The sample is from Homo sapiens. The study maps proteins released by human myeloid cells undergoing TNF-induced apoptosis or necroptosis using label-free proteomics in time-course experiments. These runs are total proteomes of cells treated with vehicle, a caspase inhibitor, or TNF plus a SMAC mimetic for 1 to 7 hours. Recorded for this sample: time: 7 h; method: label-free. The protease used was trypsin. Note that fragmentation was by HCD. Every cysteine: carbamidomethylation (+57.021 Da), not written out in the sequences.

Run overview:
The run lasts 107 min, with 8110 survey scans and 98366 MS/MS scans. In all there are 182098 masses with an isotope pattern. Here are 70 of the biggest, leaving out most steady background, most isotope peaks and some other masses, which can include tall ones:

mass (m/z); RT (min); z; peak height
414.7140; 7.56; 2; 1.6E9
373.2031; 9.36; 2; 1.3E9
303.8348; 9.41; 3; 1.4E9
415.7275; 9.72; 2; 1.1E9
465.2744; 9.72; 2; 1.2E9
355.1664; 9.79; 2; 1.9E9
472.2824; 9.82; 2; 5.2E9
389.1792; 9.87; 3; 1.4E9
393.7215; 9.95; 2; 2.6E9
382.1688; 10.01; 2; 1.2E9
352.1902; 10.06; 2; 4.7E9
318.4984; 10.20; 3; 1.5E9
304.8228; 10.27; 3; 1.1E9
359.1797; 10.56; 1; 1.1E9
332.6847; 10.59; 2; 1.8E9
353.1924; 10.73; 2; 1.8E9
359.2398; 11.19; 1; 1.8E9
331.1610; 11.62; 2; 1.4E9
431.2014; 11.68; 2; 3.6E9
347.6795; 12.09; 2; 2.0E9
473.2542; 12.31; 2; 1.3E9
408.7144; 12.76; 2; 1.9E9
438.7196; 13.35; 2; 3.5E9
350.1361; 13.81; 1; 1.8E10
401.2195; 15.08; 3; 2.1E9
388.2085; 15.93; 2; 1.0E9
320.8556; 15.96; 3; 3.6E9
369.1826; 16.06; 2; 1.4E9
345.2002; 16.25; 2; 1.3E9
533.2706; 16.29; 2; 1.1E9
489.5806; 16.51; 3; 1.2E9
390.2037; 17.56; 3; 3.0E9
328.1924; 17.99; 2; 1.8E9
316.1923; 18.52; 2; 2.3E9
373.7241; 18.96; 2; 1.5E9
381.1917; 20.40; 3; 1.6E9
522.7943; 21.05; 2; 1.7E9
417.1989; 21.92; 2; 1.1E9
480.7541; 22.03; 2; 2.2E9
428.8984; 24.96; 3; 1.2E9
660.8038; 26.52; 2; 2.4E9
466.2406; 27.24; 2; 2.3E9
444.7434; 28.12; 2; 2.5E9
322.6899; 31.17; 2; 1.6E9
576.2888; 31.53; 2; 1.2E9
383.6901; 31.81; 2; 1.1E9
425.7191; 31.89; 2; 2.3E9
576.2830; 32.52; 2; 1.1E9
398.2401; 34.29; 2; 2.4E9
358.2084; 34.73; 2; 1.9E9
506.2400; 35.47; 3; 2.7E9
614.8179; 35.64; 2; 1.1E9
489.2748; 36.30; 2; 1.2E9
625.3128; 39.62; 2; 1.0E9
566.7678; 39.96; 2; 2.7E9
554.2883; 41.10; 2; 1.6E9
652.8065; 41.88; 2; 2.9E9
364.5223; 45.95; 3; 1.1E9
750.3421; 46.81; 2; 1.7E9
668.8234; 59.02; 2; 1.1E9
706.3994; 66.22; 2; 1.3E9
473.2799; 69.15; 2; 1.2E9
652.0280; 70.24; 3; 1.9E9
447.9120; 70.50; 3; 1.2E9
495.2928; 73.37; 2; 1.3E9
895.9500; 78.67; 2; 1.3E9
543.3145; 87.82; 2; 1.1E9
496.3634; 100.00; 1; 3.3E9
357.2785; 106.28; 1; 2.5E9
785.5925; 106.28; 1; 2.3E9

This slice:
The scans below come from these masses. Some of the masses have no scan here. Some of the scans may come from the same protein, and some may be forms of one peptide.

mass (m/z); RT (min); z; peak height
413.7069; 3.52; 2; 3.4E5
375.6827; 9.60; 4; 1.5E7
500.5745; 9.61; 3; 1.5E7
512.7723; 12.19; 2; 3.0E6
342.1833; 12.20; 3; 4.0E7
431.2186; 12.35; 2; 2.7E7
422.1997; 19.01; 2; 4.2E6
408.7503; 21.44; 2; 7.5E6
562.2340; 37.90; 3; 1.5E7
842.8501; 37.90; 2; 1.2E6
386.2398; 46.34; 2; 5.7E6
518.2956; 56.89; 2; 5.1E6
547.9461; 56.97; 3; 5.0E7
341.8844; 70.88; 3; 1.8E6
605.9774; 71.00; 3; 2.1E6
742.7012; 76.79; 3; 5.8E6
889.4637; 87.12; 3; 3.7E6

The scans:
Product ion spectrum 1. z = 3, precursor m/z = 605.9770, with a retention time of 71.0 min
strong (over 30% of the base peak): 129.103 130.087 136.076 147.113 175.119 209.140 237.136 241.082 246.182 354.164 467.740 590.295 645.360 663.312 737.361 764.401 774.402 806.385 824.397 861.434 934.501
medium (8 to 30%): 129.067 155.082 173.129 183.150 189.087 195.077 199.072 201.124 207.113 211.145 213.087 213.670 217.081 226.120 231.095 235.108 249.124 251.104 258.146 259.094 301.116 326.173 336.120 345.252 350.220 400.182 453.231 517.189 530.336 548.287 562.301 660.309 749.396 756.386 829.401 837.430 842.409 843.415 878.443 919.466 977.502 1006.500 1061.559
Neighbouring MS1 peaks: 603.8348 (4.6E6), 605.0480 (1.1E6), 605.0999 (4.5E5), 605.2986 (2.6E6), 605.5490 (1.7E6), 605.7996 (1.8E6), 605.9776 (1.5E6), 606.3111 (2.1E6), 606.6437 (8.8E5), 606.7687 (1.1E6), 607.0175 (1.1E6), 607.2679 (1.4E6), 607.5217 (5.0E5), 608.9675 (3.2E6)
Marked peaks: 147.113 y1 +K; 246.182 y2 +V; 345.252 y3 +V; 173.129 y3++; 530.336 y5 +NA; 645.360 y6 +D; 774.402 y7 +E; 861.434 y8 +S; 1061.559 y10 +SI; 259.094 b2 +EE; 842.409 b7; 129.103 y1-H2O; 130.087 y1-NH3; 756.386 y7-H2O; 843.415 y8-H2O; 241.082 b2-H2O; 354.164 b3-H2O; 453.231 b4-H2O; 590.295 b5-H2O; 737.361 b6-H2O; 824.397 b7-H2O; 231.095 a2; 189.087 int SE-CO; 199.072 int SE-H2O; 201.124 int SI; 207.113 int FS-CO; 209.140 int VH-CO; 217.081 int SE; 235.108 int FS; 237.136 int VH; 301.116 int DNA; 350.220 int IVH; 400.182 int DNAV
Sequence: EEIVHFSISEDNAVVK
Match confidence: high
Also possible: n/a
Protein: Small subunit processome component 20 homolog (UTP20, O75691)

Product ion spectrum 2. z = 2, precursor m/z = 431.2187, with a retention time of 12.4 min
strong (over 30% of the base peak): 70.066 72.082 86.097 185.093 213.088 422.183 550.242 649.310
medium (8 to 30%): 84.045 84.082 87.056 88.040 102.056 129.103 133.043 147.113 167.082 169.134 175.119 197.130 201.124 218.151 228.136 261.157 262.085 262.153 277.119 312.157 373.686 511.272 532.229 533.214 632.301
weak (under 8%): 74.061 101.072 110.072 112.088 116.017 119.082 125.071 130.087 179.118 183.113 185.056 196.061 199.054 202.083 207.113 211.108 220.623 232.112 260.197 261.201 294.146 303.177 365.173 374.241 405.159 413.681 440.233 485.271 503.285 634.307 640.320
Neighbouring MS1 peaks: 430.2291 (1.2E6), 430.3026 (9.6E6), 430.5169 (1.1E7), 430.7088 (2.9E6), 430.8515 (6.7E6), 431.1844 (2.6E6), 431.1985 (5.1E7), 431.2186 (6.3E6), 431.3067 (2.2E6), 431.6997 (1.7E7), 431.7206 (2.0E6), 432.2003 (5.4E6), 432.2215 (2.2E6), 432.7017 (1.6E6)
Marked peaks: 147.113 y1 +K; 260.197 y2 +I; 374.241 y3 +N; 503.285 y4 +E; 129.103 y1-H2O; 130.087 y1-NH3; 485.271 y4-H2O; 213.088 b2-H2O; 102.056 a1; 74.061 imm T; 84.045 imm E-H2O; 84.082 imm K-NH3; 86.097 imm L/I; 87.056 imm N; 101.072 imm Q
Sequence: ETQENIK
Match confidence: medium
Also possible: n/a

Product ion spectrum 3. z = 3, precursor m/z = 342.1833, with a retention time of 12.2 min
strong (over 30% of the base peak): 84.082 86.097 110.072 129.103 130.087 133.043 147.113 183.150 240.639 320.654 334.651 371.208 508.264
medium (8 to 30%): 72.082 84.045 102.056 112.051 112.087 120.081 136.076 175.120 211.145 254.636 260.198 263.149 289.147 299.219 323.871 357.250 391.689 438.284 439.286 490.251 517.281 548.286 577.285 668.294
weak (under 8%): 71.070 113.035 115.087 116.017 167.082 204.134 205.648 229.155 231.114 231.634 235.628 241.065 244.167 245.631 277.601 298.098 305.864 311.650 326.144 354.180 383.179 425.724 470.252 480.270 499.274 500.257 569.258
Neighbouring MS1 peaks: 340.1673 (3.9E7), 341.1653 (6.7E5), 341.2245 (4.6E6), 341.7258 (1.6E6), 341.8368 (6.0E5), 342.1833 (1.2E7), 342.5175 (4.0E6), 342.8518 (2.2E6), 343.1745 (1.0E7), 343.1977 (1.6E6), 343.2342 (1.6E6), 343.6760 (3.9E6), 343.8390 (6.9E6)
Marked peaks: 147.113 y1 +K; 260.198 y2 +I; 357.250 y3 +P; 517.281 y4 +C; 371.208 b3 +RVD; 508.264 b4 +H; 254.636 b4++; 668.294 b5 +C; 334.651 b5++; 383.179 b6++ +P; 129.103 y1-H2O; 130.087 y1-NH3; 499.274 y4-H2O; 500.257 y4-NH3; 354.180 b3-NH3; 490.251 b4-H2O; 245.631 b4-H2O++; 480.270 a4; 183.150 int PI-CO; 211.145 int PI; 298.098 int HC; 72.082 imm V; 84.082 imm K-NH3; 86.097 imm L/I; 110.072 imm H; 112.087 imm R-NH3; 133.043 imm C(cam)
Sequence: RVDHCPIK
Match confidence: high
Also possible: n/a
Protein: Peptidyl-prolyl cis-trans isomerase FKBP2 (FKBP2, P26885)

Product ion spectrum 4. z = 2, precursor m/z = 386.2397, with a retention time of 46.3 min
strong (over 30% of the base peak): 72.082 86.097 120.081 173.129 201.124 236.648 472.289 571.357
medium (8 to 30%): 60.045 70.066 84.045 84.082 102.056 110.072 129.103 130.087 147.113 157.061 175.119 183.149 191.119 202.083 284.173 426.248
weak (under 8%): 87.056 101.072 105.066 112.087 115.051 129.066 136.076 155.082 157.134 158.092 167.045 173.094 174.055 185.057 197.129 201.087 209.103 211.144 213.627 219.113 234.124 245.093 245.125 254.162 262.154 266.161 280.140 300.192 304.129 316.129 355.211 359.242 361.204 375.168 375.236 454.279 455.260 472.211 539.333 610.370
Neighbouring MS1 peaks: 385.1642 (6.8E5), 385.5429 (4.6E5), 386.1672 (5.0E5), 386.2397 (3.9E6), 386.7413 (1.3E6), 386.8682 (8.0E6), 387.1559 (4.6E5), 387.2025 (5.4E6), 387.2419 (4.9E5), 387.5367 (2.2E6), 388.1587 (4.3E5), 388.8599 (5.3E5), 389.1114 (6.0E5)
Marked peaks: 175.119 y1 +R; 262.154 y2 +S; 375.236 y3 +I; 472.289 y4 +P; 236.648 y4++; 571.357 y5 +V; 201.124 b2 +SI; 300.192 b3 +V; 158.092 y1-NH3; 245.125 y2-NH3; 454.279 y4-H2O; 455.260 y4-NH3; 60.045 a1; 173.129 a2; 183.149 int PI-CO; 197.129 int VP; 211.144 int PI; 70.066 imm P; 72.082 imm V; 86.097 imm L/I; 112.087 imm R-NH3
Sequence: SIVPISR
Match confidence: medium
Also possible: n/a
Protein: Protein XRP2 (RP2, O75695), if the peptide is right
Apparently also in the isolation window: SNFAEALAAHK/3 at m/z 386.87, with 147.113 y1; 202.083 b2; 284.173 y2; 355.211 y3; 426.248 y4; 539.333 y5; 610.370 y6

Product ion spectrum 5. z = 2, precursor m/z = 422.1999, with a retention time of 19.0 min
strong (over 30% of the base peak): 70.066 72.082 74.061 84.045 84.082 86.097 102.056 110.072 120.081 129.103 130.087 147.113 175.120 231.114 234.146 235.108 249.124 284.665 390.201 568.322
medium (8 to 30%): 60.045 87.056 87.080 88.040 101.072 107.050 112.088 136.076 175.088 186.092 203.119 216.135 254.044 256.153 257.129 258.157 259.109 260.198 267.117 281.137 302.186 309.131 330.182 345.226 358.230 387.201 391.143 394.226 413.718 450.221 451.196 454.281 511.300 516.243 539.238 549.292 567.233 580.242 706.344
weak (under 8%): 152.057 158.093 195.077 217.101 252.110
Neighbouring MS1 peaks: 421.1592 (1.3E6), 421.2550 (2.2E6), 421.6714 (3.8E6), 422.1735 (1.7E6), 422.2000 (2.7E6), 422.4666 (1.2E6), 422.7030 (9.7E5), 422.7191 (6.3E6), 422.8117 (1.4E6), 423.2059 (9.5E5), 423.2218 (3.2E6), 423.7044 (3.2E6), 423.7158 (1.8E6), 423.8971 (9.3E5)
Marked peaks: 147.113 y1 +K; 234.146 y2 +S; 450.221 y4 +SE; 549.292 y5 +V; 129.103 y1-H2O; 130.087 y1-NH3; 216.135 y2-H2O; 217.101 y4-NH3++; 231.114 b2-CH4SO; 330.182 b3-CH4SO; 267.117 a2; 390.201 parent-CH4SO++; 60.045 imm S; 72.082 imm V; 84.045 imm E-H2O; 84.082 imm K-NH3; 102.056 imm E; 120.081 imm F
Sequence: M[Oxidation]FVSESK
Match confidence: high
Also possible: n/a
Protein: Protein XRP2 (RP2, O75695)

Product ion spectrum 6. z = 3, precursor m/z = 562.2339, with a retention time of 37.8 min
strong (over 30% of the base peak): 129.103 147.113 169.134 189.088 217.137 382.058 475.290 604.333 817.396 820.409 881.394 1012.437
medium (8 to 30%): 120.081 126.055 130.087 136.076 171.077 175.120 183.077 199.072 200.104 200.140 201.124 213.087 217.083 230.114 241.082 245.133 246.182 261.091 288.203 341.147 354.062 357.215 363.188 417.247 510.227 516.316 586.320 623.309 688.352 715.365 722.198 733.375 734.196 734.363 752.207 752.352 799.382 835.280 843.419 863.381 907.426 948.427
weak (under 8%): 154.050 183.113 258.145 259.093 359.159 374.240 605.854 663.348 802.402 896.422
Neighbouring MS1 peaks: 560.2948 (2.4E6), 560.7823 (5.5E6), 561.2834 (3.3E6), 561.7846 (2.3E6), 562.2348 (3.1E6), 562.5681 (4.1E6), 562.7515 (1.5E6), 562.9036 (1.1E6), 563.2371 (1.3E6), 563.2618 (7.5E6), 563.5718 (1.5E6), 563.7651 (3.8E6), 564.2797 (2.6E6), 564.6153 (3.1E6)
Marked peaks: 147.113 y1 +K; 246.182 y2 +V; 374.240 y3 +Q; 475.290 y4 +T; 604.333 y5 +E; 733.375 y6 +E; 820.409 y7 +S; 200.104 b2 +AQ; 382.058 b3 +E[Cation:Fe]; 752.207 b7; 129.103 y1-H2O; 130.087 y1-NH3; 357.215 y3-NH3; 586.320 y5-H2O; 715.365 y6-H2O; 802.402 y7-H2O; 183.077 b2-NH3; 734.196 b7-H2O; 354.062 a3; 258.145 int SGL; 341.147 int ETQ-H2O; 359.159 int ETQ
Sequence: AQEPESGLSEETQVK + an iron(III) ion in place of three protons (+52.911 Da) (site open)
Match confidence: fairly high
Also possible: n/a
Protein: DNA-dependent protein kinase catalytic subunit (PRKDC, P78527)

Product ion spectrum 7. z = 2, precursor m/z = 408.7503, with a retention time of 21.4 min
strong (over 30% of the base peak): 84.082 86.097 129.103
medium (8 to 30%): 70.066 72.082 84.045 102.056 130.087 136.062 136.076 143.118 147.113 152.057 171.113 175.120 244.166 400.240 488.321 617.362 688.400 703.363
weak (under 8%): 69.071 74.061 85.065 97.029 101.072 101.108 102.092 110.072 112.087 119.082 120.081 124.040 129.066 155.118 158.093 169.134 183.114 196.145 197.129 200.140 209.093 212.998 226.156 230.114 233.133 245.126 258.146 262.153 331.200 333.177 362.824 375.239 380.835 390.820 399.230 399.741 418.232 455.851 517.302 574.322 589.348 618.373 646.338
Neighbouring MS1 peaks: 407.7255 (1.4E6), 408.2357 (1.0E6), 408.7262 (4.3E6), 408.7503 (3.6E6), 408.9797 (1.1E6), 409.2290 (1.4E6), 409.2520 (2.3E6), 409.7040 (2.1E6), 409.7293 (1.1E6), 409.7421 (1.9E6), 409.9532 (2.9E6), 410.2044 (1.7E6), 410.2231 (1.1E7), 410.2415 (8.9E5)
Marked peaks: 175.120 y1 +R; 262.153 y2 +S; 375.239 y3 +L; 488.321 y4 +L; 617.362 y5 +E; 688.400 y6 +A; 200.140 b2 +KA; 158.093 y1-NH3; 245.126 y2-NH3; 183.114 b2-NH3; 101.108 a1; 400.240 parent-NH3++; 84.045 imm E-H2O; 84.082 imm K-NH3; 86.097 imm L/I; 102.056 imm E; 112.087 imm R-NH3
Sequence: KAELLSR
Match confidence: high
Also possible: n/a
Protein: Anaphase-promoting complex subunit 7 (ANAPC7, Q9UJX3)
Apparently also in the isolation window: IGEVSSPK/2 at m/z 408.73, with 147.113 y1; 171.113 b2; 244.166 y2; 331.200 y3; 418.232 y4; 517.302 y5; 646.338 y6; 703.363 y7

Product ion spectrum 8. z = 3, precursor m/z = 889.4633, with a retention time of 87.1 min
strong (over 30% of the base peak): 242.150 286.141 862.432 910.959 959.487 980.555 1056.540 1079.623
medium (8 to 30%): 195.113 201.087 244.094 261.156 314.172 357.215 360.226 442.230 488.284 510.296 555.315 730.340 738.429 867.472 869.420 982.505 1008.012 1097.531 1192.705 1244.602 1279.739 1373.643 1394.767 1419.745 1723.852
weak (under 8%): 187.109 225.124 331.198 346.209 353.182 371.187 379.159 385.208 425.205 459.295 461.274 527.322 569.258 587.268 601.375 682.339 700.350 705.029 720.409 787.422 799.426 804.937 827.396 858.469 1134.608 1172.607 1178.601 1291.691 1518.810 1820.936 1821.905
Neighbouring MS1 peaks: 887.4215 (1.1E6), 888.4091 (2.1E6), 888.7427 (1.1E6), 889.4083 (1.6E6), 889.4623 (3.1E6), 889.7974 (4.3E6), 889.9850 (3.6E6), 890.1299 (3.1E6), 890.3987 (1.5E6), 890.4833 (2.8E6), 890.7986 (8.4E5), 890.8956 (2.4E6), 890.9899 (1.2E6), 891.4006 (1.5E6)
Marked peaks: 346.209 y3 +QAK; 459.295 y4 +L; 858.469 y8; 1172.607 y11 +GAW; 1723.852 y16; 862.432 y16++; 910.959 y17++ +P; 959.487 y18++ +P; 1008.012 y19++ +P; 1056.540 y20++ +P; 201.087 b2 +AE; 314.172 b3 +L; 442.230 b4 +Q; 555.315 b5 +L; 425.205 b4-NH3; 527.322 a5; 195.113 int PP; 242.150 int LQ
Sequence: AELQLPPPPPPGHYGAWAAQELQAK
Match confidence: high
Also possible: n/a
Protein: Splicing factor 3B subunit 2 (SF3B2, Q13435)
Apparently also in the isolation window: GLDVDSLVIEHIQVNK/2 at m/z 889.98, with 261.156 y2; 286.141 b3; 360.226 y3; 385.208 b4; 488.284 y4; 587.268 b6; 700.350 b7; 738.429 y6; 799.426 b8; 867.472 y7; 980.555 y8; 1079.623 y9; 1178.601 b11; 1192.705 y10; 1279.739 y11; 1291.691 b12; 1394.767 y12; 1419.745 b13; 1518.810 b14

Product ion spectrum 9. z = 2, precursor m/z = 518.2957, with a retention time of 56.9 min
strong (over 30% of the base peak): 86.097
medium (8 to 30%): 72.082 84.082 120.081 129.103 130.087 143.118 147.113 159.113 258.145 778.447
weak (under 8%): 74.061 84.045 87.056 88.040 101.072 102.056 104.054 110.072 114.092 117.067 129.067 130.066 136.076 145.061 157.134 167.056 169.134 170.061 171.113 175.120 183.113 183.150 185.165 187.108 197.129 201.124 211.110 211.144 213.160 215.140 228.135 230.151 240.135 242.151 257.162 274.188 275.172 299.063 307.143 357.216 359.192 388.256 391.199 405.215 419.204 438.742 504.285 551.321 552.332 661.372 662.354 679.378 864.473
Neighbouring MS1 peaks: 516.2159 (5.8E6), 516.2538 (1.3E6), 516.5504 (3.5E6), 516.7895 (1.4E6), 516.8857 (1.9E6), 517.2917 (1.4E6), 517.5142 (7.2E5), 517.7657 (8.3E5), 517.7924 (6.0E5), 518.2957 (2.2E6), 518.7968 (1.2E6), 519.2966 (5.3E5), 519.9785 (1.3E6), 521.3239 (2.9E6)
Marked peaks: 147.113 y1 +K; 275.172 y2 +Q; 388.256 y3 +L; 551.321 y4 +Y; 679.378 y5 +Q; 778.447 y6 +V; 145.061 b2 +SG; 258.145 b3 +I; 357.216 b4 +V; 129.103 y1-H2O; 130.087 y1-NH3; 257.162 y2-H2O; 662.354 y5-NH3; 240.135 b3-H2O; 117.067 a2; 230.151 a3; 143.118 int GI-CO; 171.113 int GI; 185.165 int IV-CO; 213.160 int IV; 228.135 int VQ; 242.151 int LQ; 391.199 int VQY; 405.215 int QYL; 504.285 int IVQY; 72.082 imm V; 84.045 imm Q-NH3; 84.082 imm K-NH3; 86.097 imm L/I; 101.072 imm Q; 136.076 imm Y
Sequence: SGIVQYLQK
Match confidence: high
Also possible: n/a
Protein: Endoplasmic reticulum aminopeptidase 1 (ERAP1, Q9NZ08)

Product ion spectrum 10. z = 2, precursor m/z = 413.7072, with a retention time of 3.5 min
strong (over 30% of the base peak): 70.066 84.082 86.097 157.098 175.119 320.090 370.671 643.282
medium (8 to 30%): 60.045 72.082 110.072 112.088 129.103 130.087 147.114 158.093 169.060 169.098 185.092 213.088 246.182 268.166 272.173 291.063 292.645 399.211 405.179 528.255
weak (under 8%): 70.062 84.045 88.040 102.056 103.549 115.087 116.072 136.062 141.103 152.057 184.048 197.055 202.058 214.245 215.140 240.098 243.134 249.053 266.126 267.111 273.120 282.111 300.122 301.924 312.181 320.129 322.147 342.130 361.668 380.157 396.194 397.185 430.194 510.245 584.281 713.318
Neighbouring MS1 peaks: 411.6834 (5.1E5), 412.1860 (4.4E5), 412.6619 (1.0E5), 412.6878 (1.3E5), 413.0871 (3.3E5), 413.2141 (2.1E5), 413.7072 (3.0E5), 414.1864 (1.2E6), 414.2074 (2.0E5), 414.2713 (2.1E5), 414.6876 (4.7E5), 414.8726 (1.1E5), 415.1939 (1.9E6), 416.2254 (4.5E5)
Marked peaks: 147.114 y1 +K; 584.281 y5; 292.645 y5++; 713.318 y6 +E; 243.134 b2 +IE; 129.103 y1-H2O; 130.087 y1-NH3; 430.194 y4-NH3; 215.140 a2; 84.045 imm E-H2O; 84.082 imm K-NH3; 86.097 imm L/I; 88.040 imm D; 102.056 imm E; 110.072 imm H
Sequence: IEHQGDK
Match confidence: fairly high
Also possible: n/a
Protein: Outer dense fiber protein 2 (ODF2, Q5BJF6)
Apparently also in the isolation window: SPDESHR/2 at m/z 414.19, with 175.119 y1; 185.092 b2; 300.122 b3; 312.181 y2; 399.211 y3; 528.255 y4; 643.282 y5

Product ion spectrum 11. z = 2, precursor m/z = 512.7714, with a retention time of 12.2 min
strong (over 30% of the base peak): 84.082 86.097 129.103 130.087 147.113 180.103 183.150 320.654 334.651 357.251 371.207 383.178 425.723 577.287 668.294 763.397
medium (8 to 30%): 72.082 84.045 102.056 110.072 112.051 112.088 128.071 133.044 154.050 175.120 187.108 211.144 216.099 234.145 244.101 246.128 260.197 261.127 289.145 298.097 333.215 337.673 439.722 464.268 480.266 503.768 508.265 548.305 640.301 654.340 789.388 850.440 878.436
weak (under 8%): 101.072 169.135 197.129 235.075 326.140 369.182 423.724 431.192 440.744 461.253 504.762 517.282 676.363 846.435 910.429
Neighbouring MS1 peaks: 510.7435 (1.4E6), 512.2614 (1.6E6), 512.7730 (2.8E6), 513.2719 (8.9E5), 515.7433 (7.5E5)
Same neutral mass as scan 3, at another charge and at about the same time. Shared peaks include that scan's b4, b5, b5++, b6++, y1, y2, y3 and y4.
Marked peaks: 147.113 y1 +K; 260.197 y2 +I; 357.251 y3 +P; 517.282 y4 +C; 654.340 y5 +H; 371.207 b3 +RVD; 508.265 b4 +H; 668.294 b5 +C; 334.651 b5++; 383.178 b6++ +P; 878.436 b7 +I; 439.722 b7++; 129.103 y1-H2O; 130.087 y1-NH3; 326.140 b5-NH3++; 480.266 a4; 640.301 a5; 850.440 a7; 503.768 parent-H2O++; 183.150 int PI-CO; 211.144 int PI; 298.097 int HC; 72.082 imm V; 84.082 imm K-NH3; 86.097 imm L/I; 110.072 imm H; 112.088 imm R-NH3; 133.044 imm C(cam)
Sequence: RVDHCPIK
Match confidence: high
Also possible: n/a
Protein: Peptidyl-prolyl cis-trans isomerase FKBP2 (FKBP2, P26885)

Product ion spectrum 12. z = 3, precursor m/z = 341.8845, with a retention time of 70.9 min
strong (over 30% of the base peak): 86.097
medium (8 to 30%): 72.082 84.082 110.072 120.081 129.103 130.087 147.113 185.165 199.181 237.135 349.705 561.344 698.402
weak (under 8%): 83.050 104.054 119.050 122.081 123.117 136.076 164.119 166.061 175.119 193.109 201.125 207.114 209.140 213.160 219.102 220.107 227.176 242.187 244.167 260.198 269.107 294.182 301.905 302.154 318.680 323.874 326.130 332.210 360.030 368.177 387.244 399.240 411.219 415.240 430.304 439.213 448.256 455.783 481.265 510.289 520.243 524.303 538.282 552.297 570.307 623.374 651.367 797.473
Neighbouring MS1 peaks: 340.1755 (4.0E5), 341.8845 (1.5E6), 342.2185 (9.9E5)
Marked peaks: 147.113 y1 +K; 260.198 y2 +L; 430.304 y4 +GL; 561.344 y5 +M; 698.402 y6 +H; 349.705 y6++; 797.473 y7 +V; 399.240 y7++; 455.783 y8++ +L; 227.176 b2 +LL; 651.367 b6; 129.103 y1-H2O; 130.087 y1-NH3; 242.187 y2-H2O; 199.181 a2; 623.374 a6; 185.165 int LV-CO; 209.140 int VH-CO; 213.160 int LV; 237.135 int VH; 269.107 int HM; 302.154 int MGL; 326.130 int HMG; 368.177 int VHM; 415.240 int MGLL; 439.213 int HMGL; 72.082 imm V; 84.082 imm K-NH3; 86.097 imm L/I; 104.054 imm M; 110.072 imm H
Sequence: LLVHMGLLK
Match confidence: high
Also possible: n/a
Protein: Ran GTPase-activating protein 1 (RANGAP1, P46060)

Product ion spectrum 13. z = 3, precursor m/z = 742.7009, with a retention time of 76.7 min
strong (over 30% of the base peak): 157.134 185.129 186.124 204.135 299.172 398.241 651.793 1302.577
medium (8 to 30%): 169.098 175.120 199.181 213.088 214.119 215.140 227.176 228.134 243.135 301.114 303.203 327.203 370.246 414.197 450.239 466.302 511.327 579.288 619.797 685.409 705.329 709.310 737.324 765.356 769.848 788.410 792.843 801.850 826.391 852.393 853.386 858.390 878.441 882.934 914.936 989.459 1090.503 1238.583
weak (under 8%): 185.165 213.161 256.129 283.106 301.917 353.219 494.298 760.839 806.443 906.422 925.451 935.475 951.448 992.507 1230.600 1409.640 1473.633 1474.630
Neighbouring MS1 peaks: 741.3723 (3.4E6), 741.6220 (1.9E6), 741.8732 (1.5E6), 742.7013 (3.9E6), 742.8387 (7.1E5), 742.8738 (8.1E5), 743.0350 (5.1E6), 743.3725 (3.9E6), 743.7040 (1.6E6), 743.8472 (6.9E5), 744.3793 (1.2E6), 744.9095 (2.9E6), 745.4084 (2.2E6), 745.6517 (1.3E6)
Marked peaks: 204.135 y2 +GK; 303.203 y3 +V; 450.239 y4 +M[Oxidation]; 579.288 y5 +E; 765.356 y6 +W; 852.393 y7 +S; 989.459 y8 +H; 1090.503 y9 +T; 1302.577 y11 +PD; 651.793 y11++; 1473.633 y13 +GN; 737.324 y13++; 801.850 y14++ +E; 858.390 y15++ +L; 914.936 y16++ +L; 185.129 b2 +AI; 299.172 b3 +N; 398.241 b4 +V; 511.327 b5 +L; 186.124 y2-H2O; 925.451 y8-CH4SO; 1238.583 y11-CH4SO; 619.797 y11-CH4SO++; 1409.640 y13-CH4SO; 705.329 y13-CH4SO++; 769.848 y14-CH4SO++; 792.843 y14-H2O++; 826.391 y15-CH4SO++; 882.934 y16-CH4SO++; 906.422 y16-NH3++; 494.298 b5-NH3; 157.134 a2; 370.246 a4; 185.165 int VL-CO; 199.181 int LL-CO; 213.088 int PD; 213.161 int VL; 214.119 int NV; 215.140 int LE-CO; 227.176 int LL; 228.134 int IN; 243.135 int LE; 283.106 int EGN-H2O; 301.114 int EGN; 327.203 int INV; 414.197 int LEGN; 1474.630 y13 13C
Sequence: AINVLLEGNPDTHSWEM[Oxidation]VGK
Match confidence: high
Also possible: n/a
Protein: Ubiquitin-associated protein 2-like (UBAP2L, Q14157)

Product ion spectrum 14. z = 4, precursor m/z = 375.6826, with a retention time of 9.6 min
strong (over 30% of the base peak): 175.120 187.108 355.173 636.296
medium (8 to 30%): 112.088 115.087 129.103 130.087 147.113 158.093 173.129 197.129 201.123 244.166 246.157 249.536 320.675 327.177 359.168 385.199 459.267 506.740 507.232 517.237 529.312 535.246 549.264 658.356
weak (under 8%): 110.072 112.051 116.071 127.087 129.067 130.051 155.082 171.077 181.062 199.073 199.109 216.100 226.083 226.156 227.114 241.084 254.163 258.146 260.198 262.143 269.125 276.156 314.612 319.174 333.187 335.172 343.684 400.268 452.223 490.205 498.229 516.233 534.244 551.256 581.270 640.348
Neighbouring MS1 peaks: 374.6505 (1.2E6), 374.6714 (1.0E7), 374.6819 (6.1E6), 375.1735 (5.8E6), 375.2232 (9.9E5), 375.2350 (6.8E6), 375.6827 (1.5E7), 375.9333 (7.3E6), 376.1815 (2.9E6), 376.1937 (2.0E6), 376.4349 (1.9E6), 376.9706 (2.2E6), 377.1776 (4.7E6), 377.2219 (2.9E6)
Marked peaks: 147.113 y1 +K; 244.166 y2 +P; 400.268 y3 +R; 529.312 y4 +E; 658.356 y5 +E; 129.103 y1-H2O; 130.087 y1-NH3; 226.156 y2-H2O; 640.348 y5-H2O; 320.675 y5-H2O++; 385.199 y6-H2O++; 506.740 y8-H2O++; 507.232 y8-NH3++; 199.073 b2-H2O; 355.173 b3-H2O; 452.223 b4-H2O; 581.270 b5-H2O; 112.088 imm R-NH3
Sequence: ESRPENEEERPK
Match confidence: fairly high
Also possible: n/a
Protein: Protein XRP2 (RP2, O75695)

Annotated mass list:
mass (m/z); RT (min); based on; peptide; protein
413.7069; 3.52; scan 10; IEHQGDK; ODF2
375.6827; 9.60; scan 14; ESRPENEEERPK; RP2
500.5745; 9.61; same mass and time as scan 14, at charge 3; ESRPENEEERPK; RP2
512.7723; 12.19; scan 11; RVDHCPIK; FKBP2
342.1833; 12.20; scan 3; RVDHCPIK; FKBP2
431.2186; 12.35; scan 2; ETQENIK (uncertain); -
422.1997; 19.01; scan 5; M[Oxidation]FVSESK; RP2
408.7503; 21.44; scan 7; KAELLSR; ANAPC7
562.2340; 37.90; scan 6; AQEPESGLSEETQVK and an iron(III) ion in place of three protons (+52.911 Da), position not fixed by the fragments; PRKDC
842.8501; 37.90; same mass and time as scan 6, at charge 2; AQEPESGLSEETQVK and an iron(III) ion in place of three protons (+52.911 Da), position not fixed by the fragments; PRKDC
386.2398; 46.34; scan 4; SIVPISR (uncertain); RP2, if the peptide is right
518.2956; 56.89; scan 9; SGIVQYLQK; ERAP1
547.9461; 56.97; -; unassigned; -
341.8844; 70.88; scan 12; LLVHMGLLK; RANGAP1
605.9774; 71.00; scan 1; EEIVHFSISEDNAVVK; UTP20
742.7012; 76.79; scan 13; AINVLLEGNPDTHSWEM[Oxidation]VGK; UBAP2L
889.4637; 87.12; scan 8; AELQLPPPPPPGHYGAWAAQELQAK; SF3B2

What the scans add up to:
- Scans 5 and 14: 2 peptides of Protein XRP2 (RP2, O75695). These scans cover residues 14-25 and 324-330 of its 350 residues. Scan 4 may belong here too.